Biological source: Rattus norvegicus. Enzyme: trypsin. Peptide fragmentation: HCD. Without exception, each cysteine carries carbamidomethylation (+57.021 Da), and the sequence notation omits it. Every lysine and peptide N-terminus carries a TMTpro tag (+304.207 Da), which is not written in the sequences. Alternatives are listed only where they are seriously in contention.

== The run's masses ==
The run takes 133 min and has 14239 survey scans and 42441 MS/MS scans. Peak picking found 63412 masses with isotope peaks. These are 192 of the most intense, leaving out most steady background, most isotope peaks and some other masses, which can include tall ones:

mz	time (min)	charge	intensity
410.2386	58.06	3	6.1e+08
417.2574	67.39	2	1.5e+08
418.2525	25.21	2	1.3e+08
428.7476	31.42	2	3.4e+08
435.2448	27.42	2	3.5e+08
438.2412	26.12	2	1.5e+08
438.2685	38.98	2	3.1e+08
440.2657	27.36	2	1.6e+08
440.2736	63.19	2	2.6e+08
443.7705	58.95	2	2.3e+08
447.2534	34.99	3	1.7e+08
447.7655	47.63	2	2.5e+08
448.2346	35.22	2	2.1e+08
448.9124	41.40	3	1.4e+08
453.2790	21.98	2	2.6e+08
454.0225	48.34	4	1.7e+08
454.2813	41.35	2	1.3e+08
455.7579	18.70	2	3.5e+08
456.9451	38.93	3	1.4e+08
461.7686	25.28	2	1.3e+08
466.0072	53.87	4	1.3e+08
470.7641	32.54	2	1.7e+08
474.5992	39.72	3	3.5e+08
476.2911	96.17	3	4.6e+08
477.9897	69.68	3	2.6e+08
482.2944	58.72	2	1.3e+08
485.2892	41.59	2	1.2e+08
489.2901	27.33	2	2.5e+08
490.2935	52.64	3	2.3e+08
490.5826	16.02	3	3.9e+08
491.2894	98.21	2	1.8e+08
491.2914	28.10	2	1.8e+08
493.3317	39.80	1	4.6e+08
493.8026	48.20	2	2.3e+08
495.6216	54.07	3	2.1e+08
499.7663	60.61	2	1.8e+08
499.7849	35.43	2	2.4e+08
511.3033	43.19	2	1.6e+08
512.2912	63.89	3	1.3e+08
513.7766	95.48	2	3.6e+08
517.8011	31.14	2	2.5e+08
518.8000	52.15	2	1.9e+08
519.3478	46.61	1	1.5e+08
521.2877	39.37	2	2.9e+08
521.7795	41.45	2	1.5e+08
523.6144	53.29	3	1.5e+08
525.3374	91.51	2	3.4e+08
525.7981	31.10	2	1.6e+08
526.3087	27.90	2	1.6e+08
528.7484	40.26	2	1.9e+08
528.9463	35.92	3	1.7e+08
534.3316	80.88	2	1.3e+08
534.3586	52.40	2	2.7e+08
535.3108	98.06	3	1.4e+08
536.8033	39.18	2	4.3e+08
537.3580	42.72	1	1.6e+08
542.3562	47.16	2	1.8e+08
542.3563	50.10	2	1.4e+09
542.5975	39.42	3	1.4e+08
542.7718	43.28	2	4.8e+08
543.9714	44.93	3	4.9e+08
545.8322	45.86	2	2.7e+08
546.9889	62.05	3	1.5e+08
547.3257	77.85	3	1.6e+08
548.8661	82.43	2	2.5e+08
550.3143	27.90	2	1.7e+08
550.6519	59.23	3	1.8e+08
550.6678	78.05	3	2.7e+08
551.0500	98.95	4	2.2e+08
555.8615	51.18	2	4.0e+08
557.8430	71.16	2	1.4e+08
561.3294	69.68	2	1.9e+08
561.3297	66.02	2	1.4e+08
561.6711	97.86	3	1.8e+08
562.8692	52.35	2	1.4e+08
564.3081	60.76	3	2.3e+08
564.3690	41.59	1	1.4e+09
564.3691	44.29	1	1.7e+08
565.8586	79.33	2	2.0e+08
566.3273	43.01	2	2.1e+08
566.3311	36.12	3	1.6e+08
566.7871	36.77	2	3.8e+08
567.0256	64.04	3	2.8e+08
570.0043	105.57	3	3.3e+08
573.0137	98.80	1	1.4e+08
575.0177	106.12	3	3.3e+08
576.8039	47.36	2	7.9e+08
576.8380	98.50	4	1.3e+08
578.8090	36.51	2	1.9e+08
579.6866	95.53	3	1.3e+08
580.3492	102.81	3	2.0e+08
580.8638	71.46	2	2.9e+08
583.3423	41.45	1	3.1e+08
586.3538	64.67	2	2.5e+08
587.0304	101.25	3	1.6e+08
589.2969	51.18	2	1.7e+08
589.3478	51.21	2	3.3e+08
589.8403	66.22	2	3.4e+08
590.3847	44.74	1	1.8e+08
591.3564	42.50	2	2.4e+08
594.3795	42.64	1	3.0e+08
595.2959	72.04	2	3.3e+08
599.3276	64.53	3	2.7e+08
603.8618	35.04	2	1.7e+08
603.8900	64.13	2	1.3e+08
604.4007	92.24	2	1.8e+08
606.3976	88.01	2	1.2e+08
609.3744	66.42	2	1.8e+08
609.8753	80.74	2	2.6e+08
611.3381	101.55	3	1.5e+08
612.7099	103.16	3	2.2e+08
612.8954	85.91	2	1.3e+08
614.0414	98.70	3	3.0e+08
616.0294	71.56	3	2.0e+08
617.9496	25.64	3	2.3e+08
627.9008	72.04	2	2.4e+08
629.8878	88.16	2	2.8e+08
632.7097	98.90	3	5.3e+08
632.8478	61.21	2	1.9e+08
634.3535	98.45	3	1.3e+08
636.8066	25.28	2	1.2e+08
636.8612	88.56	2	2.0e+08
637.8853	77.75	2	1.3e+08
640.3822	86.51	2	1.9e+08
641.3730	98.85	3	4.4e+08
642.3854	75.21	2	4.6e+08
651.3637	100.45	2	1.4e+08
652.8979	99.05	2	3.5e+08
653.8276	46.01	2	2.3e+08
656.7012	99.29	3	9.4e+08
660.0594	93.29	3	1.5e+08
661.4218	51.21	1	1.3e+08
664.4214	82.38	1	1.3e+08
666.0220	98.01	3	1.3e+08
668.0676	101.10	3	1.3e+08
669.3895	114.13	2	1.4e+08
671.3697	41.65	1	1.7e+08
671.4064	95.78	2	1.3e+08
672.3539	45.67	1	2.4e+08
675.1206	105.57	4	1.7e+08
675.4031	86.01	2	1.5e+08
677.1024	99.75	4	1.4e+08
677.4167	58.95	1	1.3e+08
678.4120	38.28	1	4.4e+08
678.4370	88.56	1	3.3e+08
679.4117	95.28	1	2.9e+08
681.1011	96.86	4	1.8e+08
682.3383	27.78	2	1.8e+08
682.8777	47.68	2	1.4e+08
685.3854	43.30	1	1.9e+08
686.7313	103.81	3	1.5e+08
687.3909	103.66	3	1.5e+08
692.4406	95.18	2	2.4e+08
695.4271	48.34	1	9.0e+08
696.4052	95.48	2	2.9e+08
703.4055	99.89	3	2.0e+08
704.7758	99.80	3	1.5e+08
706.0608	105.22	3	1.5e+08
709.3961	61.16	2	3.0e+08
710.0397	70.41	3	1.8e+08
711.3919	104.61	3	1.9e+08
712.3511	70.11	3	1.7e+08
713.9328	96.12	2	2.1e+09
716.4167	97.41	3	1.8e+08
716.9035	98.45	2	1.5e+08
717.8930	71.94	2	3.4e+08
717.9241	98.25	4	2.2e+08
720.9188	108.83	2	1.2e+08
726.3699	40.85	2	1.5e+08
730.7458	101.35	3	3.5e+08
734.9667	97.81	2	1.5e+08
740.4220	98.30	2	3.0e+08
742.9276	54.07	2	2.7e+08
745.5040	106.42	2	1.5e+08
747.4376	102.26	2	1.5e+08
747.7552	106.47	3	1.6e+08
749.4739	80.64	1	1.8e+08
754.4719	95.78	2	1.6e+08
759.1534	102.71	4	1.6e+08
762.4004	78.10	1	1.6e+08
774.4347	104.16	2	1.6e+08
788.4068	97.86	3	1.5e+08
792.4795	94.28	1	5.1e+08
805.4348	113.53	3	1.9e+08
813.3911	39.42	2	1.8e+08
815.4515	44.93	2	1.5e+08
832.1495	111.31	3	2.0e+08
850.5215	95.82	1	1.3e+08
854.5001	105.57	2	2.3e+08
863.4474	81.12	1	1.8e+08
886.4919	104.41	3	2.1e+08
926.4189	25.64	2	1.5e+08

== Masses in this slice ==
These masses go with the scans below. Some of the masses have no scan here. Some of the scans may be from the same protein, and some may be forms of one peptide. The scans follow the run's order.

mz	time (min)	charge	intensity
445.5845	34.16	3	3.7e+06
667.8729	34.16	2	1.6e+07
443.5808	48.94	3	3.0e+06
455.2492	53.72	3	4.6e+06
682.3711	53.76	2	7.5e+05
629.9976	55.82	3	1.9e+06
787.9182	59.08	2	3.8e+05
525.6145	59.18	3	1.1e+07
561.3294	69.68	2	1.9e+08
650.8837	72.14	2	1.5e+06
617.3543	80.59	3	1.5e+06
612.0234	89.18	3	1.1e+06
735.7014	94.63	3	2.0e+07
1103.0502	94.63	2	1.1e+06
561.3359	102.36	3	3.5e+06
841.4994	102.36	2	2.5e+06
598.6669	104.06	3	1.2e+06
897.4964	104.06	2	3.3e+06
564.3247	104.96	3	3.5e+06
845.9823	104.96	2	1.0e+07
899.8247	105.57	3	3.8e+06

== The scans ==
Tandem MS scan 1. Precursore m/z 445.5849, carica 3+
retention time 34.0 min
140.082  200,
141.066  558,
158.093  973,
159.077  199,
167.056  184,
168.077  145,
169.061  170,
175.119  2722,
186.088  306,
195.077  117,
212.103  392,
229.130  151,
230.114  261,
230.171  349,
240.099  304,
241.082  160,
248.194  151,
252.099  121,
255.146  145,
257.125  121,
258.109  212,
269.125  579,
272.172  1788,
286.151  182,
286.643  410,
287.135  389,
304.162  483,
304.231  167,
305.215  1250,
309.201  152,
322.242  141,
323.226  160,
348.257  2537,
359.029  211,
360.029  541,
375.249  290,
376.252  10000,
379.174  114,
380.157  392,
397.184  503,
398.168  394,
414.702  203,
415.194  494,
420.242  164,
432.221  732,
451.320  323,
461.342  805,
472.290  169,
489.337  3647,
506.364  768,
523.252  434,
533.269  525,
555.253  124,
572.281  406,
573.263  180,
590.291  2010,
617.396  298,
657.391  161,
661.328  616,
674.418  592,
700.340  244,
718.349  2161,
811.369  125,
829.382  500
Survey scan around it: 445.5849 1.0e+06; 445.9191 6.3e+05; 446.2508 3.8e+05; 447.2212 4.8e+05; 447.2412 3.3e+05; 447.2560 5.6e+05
Likeliest peptide: AIQGAGTQER
Estimated probability: 0.99
Fragment matches:
mz,ion
141.066,int(GT-H2O)
158.093,y1-NH3
159.077,int(GT)
175.119,y1
186.088,int(QG)
212.103,int(TQ-H2O)
230.114,int(TQ)
240.099,int(QE-H2O)
257.125,int(QGA)
258.109,int(QE)
286.151,y2-H2O
286.643,y5-H2O++
287.135,y2-NH3
304.162,y2
305.215,whole tag
348.257,a1
376.252,b1
414.702,y8-H2O++
415.194,y3-NH3
432.221,y3
461.342,a2
489.337,b2
533.269,y4
572.281,y5-H2O
573.263,y5-NH3
590.291,y5
617.396,b3
657.391,b4-NH3
661.328,y6
674.418,b4
700.340,y7-H2O
718.349,y7
829.382,y8-NH3

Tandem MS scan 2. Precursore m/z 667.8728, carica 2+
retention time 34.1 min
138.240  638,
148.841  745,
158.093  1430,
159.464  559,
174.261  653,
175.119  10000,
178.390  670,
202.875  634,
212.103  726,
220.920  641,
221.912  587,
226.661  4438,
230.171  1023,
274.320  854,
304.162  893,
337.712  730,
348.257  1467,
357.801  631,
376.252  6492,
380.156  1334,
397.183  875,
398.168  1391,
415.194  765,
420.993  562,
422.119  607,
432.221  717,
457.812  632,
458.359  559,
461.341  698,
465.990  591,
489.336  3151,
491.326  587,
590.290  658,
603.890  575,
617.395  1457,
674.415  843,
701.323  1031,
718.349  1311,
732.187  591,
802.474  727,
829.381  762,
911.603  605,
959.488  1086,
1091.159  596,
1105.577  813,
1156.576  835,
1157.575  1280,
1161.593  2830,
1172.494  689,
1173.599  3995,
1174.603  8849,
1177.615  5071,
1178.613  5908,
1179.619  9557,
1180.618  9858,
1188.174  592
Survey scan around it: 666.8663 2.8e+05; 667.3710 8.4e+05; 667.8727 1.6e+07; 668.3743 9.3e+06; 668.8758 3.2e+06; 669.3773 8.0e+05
Same neutral mass as scan 1, in a different charge state and at about the same time. Shared peaks include that scan's b2, b3, b4, y1, y2, y3, y5 and y7.
Likeliest peptide: AIQGAGTQER
Estimated probability: 0.99
Fragment matches:
mz,ion
158.093,y1-NH3
175.119,y1
304.162,y2
348.257,a1
376.252,b1
415.194,y3-NH3
432.221,y3
461.341,a2
489.336,b2
590.290,y5
617.395,b3
674.415,b4
701.323,y7-NH3
718.349,y7
802.474,b6
829.381,y8-NH3
959.488,y9

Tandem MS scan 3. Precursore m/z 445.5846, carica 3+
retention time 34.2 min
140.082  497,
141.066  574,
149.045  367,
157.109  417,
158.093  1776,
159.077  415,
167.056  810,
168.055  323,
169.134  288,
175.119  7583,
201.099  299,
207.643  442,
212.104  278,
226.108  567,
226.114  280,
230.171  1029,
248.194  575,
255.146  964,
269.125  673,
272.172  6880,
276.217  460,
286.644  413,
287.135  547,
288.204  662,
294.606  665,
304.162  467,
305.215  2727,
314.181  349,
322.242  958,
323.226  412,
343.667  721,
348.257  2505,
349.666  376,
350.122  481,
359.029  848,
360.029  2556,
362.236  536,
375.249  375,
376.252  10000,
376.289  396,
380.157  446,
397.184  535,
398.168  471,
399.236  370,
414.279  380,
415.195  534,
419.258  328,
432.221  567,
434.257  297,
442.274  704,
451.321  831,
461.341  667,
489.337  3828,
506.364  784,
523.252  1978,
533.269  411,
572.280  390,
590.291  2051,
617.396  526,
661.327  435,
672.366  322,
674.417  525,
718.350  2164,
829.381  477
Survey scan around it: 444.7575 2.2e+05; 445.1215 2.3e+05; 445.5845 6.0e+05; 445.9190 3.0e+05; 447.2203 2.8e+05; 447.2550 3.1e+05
The same precursor as scan 1 and at about the same time. The peaks in common include scan 1's b4, y1, y2, y3, y4, y5, y6 and y7.
Likeliest peptide: AIQGAGTQER
Estimated probability: 0.99
Fragment matches:
mz,ion
141.066,int(GT-H2O)
157.109,y1-H2O
158.093,y1-NH3
159.077,int(GT)
175.119,y1
286.644,y5-H2O++
287.135,y2-NH3
304.162,y2
305.215,whole tag
348.257,a1
376.252,b1
415.195,y3-NH3
432.221,y3
461.341,a2
489.337,b2
533.269,y4
572.280,y5-H2O
590.291,y5
617.396,b3
661.327,y6
674.417,b4
718.350,y7
829.381,y8-NH3

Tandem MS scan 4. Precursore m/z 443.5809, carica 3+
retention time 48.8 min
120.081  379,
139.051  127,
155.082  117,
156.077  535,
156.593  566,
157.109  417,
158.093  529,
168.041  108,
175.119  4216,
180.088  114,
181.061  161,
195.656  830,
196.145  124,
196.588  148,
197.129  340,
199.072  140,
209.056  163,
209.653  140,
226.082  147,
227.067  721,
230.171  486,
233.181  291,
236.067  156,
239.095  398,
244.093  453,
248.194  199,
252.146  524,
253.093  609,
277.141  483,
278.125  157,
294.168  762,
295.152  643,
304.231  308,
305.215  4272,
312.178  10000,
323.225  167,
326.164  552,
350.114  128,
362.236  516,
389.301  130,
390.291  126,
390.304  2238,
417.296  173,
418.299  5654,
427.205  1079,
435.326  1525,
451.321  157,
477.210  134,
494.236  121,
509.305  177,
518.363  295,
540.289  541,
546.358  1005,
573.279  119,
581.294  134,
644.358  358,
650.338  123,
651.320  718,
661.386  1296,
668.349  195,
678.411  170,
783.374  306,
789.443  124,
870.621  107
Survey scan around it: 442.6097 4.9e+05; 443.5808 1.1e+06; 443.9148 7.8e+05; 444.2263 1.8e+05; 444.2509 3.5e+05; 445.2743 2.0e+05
Likeliest peptide: LQDQLDHR
Estimated probability: 0.99
Fragment matches:
mz,ion
156.593,y2++
157.109,y1-H2O
158.093,y1-NH3
175.119,y1
244.093,int(QD)
253.093,int(DH)
294.168,y2-H2O
295.152,y2-NH3
305.215,whole tag
312.178,y2
326.164,y5-NH3++
390.304,a1
418.299,b1
427.205,y3
494.236,int(QLDH)
518.363,a2
540.289,y4
546.358,b2
644.358,b3-NH3
650.338,y5-H2O
651.320,y5-NH3
661.386,b3
668.349,y5
783.374,y6
789.443,b4

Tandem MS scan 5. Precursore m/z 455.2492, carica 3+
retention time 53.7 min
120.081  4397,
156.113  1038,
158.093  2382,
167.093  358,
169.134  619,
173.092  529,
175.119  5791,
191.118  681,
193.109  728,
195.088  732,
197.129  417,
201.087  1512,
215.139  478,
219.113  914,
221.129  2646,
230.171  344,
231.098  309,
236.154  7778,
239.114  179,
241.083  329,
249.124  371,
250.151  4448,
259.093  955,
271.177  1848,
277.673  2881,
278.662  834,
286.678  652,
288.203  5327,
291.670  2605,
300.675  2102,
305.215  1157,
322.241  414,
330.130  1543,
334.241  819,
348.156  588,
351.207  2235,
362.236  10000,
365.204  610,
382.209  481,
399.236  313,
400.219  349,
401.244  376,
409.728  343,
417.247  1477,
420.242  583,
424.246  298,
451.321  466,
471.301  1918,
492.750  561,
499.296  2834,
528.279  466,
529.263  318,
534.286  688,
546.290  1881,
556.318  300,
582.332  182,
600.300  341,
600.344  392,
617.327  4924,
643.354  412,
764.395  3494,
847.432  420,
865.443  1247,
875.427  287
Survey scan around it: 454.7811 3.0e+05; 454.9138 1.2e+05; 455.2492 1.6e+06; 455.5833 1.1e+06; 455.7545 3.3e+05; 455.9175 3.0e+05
Likeliest peptide: GHTFAEELR
Estimated probability: 0.99
Fragment matches:
mz,ion
120.081,immonium F
158.093,y1-NH3
173.092,int(AE-CO)
175.119,y1
191.118,int(FA-CO)
201.087,int(AE)
219.113,int(FA)
221.129,int(TF-CO)
231.098,int(EE-CO)
239.114,int(HT)
241.083,int(EE-H2O)
249.124,int(TF)
250.151,b2++
259.093,int(EE)
271.177,y2-NH3
288.203,y2
291.670,b3-H2O++
300.675,b3++
305.215,whole tag
330.130,int(AEE)
334.241,a1
348.156,int(FAE)
362.236,b1
365.204,b4-H2O++
399.236,y3-H2O
400.219,y3-NH3
409.728,b5++
417.247,y3
471.301,a2
492.750,y8-H2O++
499.296,b2
528.279,y4-H2O
529.263,y4-NH3
546.290,y4
582.332,b3-H2O
600.300,y5-NH3
600.344,b3
617.327,y5
764.395,y6
847.432,y7-H2O
865.443,y7

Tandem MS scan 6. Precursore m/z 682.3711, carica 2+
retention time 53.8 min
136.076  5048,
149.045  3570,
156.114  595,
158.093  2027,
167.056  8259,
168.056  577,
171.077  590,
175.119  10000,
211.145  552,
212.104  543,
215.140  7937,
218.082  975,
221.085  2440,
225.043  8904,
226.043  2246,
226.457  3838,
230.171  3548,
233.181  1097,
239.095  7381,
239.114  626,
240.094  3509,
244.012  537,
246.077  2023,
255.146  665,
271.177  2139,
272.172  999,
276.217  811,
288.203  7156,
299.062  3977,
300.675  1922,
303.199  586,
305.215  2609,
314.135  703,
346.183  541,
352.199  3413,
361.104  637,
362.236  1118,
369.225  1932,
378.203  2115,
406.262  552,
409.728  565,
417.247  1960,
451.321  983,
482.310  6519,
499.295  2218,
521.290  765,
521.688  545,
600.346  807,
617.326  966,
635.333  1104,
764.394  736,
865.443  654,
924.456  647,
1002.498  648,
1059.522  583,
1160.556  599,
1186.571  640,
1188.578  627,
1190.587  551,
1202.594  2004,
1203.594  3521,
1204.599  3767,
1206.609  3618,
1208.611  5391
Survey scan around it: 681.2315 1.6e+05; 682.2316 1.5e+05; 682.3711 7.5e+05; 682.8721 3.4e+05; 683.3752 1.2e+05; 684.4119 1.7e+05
The same neutral mass as scan 5, in a different charge state and at about the same time. The peaks in common include scan 5's b3, b5++, y1, y2, y3, y5, y6 and y7.
Likeliest peptide: GHTFAEELR
Estimated probability: 0.99
Fragment matches:
mz,ion
158.093,y1-NH3
175.119,y1
271.177,y2-NH3
288.203,y2
305.215,whole tag
362.236,b1
409.728,b5++
417.247,y3
499.295,b2
600.346,b3
617.326,y5
764.394,y6
865.443,y7
1002.498,y8

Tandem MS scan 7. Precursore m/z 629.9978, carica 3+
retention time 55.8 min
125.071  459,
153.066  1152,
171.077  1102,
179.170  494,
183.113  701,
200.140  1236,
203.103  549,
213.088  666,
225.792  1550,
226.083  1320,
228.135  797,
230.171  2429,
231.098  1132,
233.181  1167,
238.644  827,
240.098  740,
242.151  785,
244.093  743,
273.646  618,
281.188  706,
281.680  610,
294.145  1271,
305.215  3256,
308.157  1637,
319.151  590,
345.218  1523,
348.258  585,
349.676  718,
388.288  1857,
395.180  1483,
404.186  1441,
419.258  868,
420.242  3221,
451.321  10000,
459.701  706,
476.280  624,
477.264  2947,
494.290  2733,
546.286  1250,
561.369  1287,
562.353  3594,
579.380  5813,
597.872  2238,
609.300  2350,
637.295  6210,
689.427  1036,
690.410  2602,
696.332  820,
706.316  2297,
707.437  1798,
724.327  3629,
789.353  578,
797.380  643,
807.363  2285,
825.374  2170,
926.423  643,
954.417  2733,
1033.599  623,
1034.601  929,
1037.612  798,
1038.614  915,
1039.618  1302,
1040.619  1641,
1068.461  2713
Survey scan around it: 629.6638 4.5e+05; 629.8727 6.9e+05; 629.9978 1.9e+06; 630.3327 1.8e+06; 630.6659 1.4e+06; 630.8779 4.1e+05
Likeliest peptide: DGCSTENLQQK
Estimated probability: 0.99
Fragment matches:
mz,ion
200.140,int(NL-CO)
203.103,int(TE-CO)
213.088,int(TE-H2O)
226.083,int(EN-H2O)
228.135,int(NL)
231.098,int(TE)
242.151,int(LQ)
244.093,int(EN)
281.680,y2-NH3++
305.215,whole tag
420.242,b1
451.321,y1
477.264,b2
561.369,y2-H2O
562.353,y2-NH3
579.380,y2
609.300,a3
637.295,b3
689.427,y3-H2O
690.410,y3-NH3
696.332,a4
706.316,b4-H2O
707.437,y3
724.327,b4
797.380,a5
807.363,b5-H2O
825.374,b5
926.423,a6
954.417,b6
1068.461,b7

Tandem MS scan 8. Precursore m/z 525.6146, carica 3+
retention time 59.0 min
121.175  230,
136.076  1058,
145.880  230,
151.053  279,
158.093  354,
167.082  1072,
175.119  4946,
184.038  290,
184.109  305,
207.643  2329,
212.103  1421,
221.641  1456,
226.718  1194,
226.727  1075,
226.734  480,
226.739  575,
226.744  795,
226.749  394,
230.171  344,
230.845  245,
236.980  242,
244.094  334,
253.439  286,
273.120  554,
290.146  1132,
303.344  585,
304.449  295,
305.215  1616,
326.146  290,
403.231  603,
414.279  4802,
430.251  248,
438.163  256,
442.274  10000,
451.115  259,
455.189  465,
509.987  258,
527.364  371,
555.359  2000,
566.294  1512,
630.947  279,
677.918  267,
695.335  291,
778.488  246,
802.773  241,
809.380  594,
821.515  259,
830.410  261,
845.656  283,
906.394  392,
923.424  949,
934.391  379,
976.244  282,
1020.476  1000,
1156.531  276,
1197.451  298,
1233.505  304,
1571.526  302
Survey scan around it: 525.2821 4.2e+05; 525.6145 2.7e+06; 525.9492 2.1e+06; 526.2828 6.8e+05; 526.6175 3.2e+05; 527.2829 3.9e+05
Likeliest peptide: HLPNNEYIDR
Estimated probability: 0.99
Fragment matches:
mz,ion
136.076,immonium Y
158.093,y1-NH3
175.119,y1
184.109,int(PN-CO)
212.103,int(PN)
221.641,b1++
244.094,int(NE)
273.120,y2-NH3
290.146,y2
305.215,whole tag
326.146,int(PNN)
403.231,y3
414.279,a1
442.274,b1
455.189,int(PNNE)
527.364,a2
555.359,b2
566.294,y4
695.335,y5
809.380,y6
906.394,y7-NH3
923.424,y7
1020.476,y8

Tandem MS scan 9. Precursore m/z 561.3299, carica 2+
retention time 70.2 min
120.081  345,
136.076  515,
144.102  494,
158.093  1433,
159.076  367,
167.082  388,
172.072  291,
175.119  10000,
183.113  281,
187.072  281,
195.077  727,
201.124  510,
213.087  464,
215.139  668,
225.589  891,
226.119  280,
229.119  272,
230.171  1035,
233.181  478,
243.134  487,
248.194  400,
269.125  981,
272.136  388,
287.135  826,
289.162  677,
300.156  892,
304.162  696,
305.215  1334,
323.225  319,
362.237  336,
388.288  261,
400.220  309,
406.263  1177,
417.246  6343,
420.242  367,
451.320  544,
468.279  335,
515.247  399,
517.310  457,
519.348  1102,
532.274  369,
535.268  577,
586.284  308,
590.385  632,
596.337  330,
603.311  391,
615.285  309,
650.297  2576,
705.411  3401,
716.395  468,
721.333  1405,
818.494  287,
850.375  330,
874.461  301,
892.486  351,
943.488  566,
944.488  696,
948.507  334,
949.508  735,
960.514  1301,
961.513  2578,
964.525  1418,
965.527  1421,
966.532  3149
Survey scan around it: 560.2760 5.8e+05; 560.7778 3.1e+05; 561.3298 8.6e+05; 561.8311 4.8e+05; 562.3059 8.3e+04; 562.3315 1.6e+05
Likeliest peptide: TLADIER
Estimated probability: 0.85
Other candidates: TLADLER - 0.10
The I/L forms fit the peaks equally well.
Fragment matches under the best match:
mz,ion
158.093,y1-NH3
159.076,int(AD-CO)
175.119,y1
187.072,int(AD)
201.124,int(DI-CO)
215.139,int(IE-CO)
229.119,int(DI)
243.134,int(IE)
287.135,y2-NH3
300.156,int(LAD)
304.162,y2
305.215,whole tag
400.220,y3-NH3
406.263,b1
417.246,y3
515.247,y4-NH3
519.348,b2
532.274,y4
586.284,y5-NH3
590.385,b3
603.311,y5
705.411,b4
716.395,y6
818.494,b5

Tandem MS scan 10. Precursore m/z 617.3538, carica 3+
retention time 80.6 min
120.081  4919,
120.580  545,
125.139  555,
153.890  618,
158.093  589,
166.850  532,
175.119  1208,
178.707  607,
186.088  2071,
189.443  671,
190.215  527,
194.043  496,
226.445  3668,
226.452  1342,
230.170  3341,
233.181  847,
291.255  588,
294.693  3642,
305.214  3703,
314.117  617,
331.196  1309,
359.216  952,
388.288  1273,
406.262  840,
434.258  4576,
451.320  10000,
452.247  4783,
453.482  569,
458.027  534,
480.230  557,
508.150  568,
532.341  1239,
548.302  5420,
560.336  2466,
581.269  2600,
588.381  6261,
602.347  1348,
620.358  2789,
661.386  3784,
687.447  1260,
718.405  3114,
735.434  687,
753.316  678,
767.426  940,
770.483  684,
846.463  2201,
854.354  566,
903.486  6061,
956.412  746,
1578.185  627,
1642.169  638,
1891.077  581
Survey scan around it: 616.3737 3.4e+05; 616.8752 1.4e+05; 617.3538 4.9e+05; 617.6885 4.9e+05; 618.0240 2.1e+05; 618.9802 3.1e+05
Likeliest peptide: ENLGQGIM(+15.99)VHK
Estimated probability: 0.99
Fragment matches:
mz,ion
158.093,int(GQ-CO)
186.088,int(GQ)
294.693,y2++
305.214,whole tag
406.262,a1
434.258,b1
451.320,y1
548.302,b2
588.381,y2
661.386,b3
687.447,y3
718.405,b4
770.483,y4-CH4SO
846.463,b5
903.486,b6

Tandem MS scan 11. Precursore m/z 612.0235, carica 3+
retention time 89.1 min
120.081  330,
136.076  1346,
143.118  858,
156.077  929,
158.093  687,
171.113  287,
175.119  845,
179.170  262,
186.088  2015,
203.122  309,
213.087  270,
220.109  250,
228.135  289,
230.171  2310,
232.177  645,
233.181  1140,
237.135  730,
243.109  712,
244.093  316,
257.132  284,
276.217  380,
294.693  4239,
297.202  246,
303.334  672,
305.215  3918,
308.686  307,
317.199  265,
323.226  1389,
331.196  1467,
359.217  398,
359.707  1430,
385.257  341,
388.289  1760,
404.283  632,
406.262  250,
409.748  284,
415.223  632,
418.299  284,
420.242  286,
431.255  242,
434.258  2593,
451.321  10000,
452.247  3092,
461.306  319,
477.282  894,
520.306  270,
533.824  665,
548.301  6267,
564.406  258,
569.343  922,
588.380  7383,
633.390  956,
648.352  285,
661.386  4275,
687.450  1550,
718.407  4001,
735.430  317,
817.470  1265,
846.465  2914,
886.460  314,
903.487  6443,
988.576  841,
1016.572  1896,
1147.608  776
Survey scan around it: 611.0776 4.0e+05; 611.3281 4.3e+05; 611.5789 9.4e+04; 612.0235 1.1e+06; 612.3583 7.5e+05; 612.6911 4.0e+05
Compared with scan 10, this peptide measures about 15.99 Da lighter. Shared peaks include that scan's b3, b4, b5, b6, y1, y2, y2++ and y3.
Likeliest peptide: ENLGQGIMVHK
Estimated probability: 0.99
Fragment matches:
mz,ion
143.118,int(LG-CO)
158.093,int(GQ-CO)
171.113,int(LG)
186.088,int(GQ)
228.135,int(NL)
237.135,int(VH)
243.109,int(GQG)
294.693,y2++
305.215,whole tag
406.262,a1
409.748,y4++
434.258,b1
451.321,y1
520.306,a2
548.301,b2
588.380,y2
633.390,a3
661.386,b3
687.450,y3
718.407,b4
846.465,b5
886.460,b6-NH3
903.487,b6
988.576,a7
1016.572,b7
1147.608,b8

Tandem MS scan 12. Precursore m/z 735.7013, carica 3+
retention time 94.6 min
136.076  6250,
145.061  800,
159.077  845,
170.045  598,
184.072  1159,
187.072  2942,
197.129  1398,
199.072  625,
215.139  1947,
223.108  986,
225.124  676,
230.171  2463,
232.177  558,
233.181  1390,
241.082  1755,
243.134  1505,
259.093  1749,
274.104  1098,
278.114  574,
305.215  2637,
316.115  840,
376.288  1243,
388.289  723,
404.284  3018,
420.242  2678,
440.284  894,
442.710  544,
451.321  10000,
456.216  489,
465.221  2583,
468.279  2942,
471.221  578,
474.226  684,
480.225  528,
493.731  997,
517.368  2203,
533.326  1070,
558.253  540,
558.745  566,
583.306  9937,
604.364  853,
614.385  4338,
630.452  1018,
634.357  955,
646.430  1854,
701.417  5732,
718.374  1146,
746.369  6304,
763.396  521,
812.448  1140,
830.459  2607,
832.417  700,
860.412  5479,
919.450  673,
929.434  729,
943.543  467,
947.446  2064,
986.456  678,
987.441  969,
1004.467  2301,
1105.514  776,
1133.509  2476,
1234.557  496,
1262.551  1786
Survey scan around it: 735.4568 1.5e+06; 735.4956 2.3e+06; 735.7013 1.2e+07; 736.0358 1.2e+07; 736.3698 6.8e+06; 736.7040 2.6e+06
Likeliest peptide: YDYNSGEELESYK
Estimated probability: 0.99
Fragment matches:
mz,ion
136.076,immonium Y
145.061,int(SG)
159.077,int(GE-CO)
187.072,int(GE)
215.139,int(EL-CO)
225.124,int(EL-H2O)
241.082,int(EE-H2O)
243.134,int(EL)
259.093,int(EE)
274.104,int(SGE)
278.114,int(YN)
305.215,whole tag
316.115,int(GEE)
440.284,a1
451.321,y1
468.279,b1
583.306,b2
614.385,y2
701.417,y3
718.374,a3
746.369,b3
812.448,y4-H2O
830.459,y4
832.417,a4
860.412,b4
919.450,a5
929.434,b5-H2O
943.543,y5
947.446,b5
986.456,b6-H2O
987.441,b6-NH3
1004.467,b6
1105.514,a7
1133.509,b7
1234.557,a8
1262.551,b8

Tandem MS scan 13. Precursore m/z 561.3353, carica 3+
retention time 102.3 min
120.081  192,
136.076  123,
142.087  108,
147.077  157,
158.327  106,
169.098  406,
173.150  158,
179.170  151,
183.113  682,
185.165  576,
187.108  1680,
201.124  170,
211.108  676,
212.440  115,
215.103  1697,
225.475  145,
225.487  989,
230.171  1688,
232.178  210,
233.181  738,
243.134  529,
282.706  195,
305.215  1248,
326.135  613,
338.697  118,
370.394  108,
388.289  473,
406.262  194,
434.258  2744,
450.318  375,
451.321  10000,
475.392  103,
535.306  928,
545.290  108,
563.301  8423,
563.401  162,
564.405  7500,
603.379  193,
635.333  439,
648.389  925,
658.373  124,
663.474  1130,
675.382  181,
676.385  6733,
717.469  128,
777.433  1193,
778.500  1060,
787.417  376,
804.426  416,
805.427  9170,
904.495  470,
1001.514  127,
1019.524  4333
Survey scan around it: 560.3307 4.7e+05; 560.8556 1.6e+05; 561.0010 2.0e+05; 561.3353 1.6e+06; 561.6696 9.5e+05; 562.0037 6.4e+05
Likeliest peptide: EELEVDVLK
Estimated probability: 0.99
Fragment matches:
mz,ion
187.108,int(VD-CO)
215.103,int(VD)
243.134,int(EL)
282.706,y2++
305.215,whole tag
406.262,a1
434.258,b1
451.321,y1
535.306,a2
545.290,b2-H2O
563.301,b2
564.405,y2
648.389,a3
658.373,b3-H2O
663.474,y3
676.385,b3
777.433,a4
778.500,y4
787.417,b4-H2O
805.427,b4
904.495,b5
1001.514,b6-H2O
1019.524,b6

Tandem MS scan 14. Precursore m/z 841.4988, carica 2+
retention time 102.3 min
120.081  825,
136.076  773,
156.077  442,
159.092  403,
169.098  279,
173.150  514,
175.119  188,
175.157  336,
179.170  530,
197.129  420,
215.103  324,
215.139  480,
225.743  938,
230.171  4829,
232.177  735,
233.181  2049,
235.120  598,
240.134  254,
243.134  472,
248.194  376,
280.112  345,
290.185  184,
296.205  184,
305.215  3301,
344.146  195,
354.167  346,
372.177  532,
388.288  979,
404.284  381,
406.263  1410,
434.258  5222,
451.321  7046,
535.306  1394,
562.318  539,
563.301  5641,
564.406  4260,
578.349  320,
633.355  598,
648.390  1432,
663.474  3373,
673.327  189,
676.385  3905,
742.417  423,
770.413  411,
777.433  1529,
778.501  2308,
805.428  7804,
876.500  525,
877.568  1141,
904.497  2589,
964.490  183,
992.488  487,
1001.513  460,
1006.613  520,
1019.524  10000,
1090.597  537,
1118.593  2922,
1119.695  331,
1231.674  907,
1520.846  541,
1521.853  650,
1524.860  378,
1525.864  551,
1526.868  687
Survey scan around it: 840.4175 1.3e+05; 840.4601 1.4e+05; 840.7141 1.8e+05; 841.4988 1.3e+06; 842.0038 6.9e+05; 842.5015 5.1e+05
The same neutral mass as scan 13, at another charge and at about the same time. Recurring here: that scan's b3, b4, b5, b6, y1, y2, y3 and y4.
Likeliest peptide: EELEVDVLK
Estimated probability: 0.99
Fragment matches:
mz,ion
215.103,int(VD)
215.139,int(EL-CO)
243.134,int(EL)
305.215,whole tag
344.146,int(EVD)
354.167,int(ELE-H2O)
372.177,int(ELE)
406.263,a1
434.258,b1
451.321,y1
535.306,a2
563.301,b2
564.406,y2
648.390,a3
663.474,y3
676.385,b3
777.433,a4
778.501,y4
805.428,b4
876.500,a5
877.568,y5
904.497,b5
1001.513,b6-H2O
1006.613,y6
1019.524,b6
1090.597,a7
1118.593,b7
1119.695,y7
1231.674,b8

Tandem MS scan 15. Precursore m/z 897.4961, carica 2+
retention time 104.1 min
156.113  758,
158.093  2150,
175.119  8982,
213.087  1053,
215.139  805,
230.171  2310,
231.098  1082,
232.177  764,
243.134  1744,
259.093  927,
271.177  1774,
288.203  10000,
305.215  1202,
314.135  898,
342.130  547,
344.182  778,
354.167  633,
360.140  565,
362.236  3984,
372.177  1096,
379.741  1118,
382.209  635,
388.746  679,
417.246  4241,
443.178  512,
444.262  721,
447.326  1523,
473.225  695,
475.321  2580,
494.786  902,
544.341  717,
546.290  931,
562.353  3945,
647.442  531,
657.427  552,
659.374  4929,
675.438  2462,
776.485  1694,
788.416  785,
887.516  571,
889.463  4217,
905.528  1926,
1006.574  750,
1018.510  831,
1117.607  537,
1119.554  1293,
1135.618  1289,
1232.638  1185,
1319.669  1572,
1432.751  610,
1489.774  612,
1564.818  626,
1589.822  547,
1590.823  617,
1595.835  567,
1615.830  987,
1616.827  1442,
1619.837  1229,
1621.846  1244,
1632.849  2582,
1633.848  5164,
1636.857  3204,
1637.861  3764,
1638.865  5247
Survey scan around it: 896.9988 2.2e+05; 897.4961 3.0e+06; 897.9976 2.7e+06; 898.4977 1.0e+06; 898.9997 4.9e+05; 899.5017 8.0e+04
Likeliest peptide: GLSLTETELEELR
Estimated probability: 0.99
Fragment matches:
mz,ion
158.093,y1-NH3
175.119,y1
213.087,int(TE-H2O)
215.139,int(LT)
231.098,int(TE)
243.134,int(EL)
259.093,int(EE)
271.177,y2-NH3
288.203,y2
305.215,whole tag
342.130,int(ETE-H2O)
344.182,int(LTE)
354.167,int(ELE-H2O)
360.140,int(ETE)
362.236,b1
372.177,int(ELE)
417.246,y3
447.326,a2
473.225,int(ETEL)
475.321,b2
544.341,b3-H2O
546.290,y4
562.353,b3
647.442,a4
657.427,b4-H2O
659.374,y5
675.438,b4
776.485,b5
788.416,y6
887.516,b6-H2O
889.463,y7
905.528,b6
1006.574,b7
1018.510,y8
1117.607,b8-H2O
1119.554,y9
1135.618,b8
1232.638,y10
1319.669,y11
1432.751,y12

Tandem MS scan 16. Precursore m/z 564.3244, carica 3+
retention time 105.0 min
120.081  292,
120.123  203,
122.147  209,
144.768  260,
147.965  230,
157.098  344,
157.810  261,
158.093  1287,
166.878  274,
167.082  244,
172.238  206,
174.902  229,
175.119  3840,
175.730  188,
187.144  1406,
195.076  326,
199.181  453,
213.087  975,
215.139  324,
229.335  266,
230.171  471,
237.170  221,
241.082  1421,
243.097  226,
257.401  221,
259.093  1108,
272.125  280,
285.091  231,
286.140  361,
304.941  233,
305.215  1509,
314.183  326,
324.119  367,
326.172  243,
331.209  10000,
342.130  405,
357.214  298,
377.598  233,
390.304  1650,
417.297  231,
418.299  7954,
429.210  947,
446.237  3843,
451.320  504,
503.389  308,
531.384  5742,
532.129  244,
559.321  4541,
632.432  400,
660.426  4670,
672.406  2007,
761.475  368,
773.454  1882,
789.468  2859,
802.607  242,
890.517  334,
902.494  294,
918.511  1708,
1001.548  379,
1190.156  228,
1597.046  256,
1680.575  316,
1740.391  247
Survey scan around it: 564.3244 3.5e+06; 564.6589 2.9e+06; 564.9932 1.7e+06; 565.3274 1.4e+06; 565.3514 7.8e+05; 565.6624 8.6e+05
Likeliest peptide: LLEEETLIDGVR
Estimated probability: 0.99
Fragment matches:
mz,ion
157.098,int(GV)
158.093,y1-NH3
175.119,y1
187.144,int(TL-CO)
215.139,int(TL)
241.082,int(EE-H2O)
259.093,int(EE)
272.125,int(DGV)
286.140,int(IDG)
305.215,whole tag
314.183,y3-NH3
331.209,y3
390.304,a1
418.299,b1
429.210,y4-NH3
446.237,y4
503.389,a2
531.384,b2
559.321,y5
632.432,a3
660.426,b3
672.406,y6
761.475,a4
773.454,y7
789.468,b4
890.517,a5
902.494,y8
918.511,b5
1001.548,b6-H2O

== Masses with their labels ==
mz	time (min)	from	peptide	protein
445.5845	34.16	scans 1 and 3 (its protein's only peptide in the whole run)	AIQGAGTQER	Anxa7 (rests on one peptide)
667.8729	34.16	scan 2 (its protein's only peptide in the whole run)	AIQGAGTQER	Anxa7 (rests on one peptide)
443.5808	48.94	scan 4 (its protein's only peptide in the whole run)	LQDQLDHR	Orai1 (rests on one peptide)
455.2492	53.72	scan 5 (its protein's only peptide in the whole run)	GHTFAEELR	Mmab (rests on one peptide)
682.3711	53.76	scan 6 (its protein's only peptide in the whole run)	GHTFAEELR	Mmab (rests on one peptide)
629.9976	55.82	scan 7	DGCSTENLQQK	Sphkap
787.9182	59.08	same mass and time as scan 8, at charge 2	HLPNNEYIDR	Rars1
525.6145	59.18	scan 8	HLPNNEYIDR	Rars1
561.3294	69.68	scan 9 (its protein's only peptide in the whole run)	TLADIER	Slc25a12 (or a close relative) (rests on one peptide)
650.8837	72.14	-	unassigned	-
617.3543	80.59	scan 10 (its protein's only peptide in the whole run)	ENLGQGIM(+15.99)VHK	Ephx1 (rests on one peptide)
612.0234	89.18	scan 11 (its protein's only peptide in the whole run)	ENLGQGIMVHK	Ephx1 (rests on one peptide)
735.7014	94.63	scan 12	YDYNSGEELESYK	Strap
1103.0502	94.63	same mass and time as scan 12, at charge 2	YDYNSGEELESYK	Strap
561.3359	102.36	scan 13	EELEVDVLK	Sphkap
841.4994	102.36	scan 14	EELEVDVLK	Sphkap
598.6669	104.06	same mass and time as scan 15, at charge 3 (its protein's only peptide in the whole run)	GLSLTETELEELR	Ccdc136 (rests on one peptide)
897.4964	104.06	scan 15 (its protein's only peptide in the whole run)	GLSLTETELEELR	Ccdc136 (rests on one peptide)
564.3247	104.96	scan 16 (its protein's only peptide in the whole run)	LLEEETLIDGVR	Cyp46a1 (rests on one peptide)
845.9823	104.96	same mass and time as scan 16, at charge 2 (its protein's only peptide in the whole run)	LLEEETLIDGVR	Cyp46a1 (rests on one peptide)
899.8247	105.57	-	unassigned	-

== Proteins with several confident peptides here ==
- Scans 7, 13 and 14: 2 peptides of A-kinase anchor protein SPHKAP (Sphkap, P0C6C0). These scans cover residues 91-101 and 1473-1481 of its 1683 residues.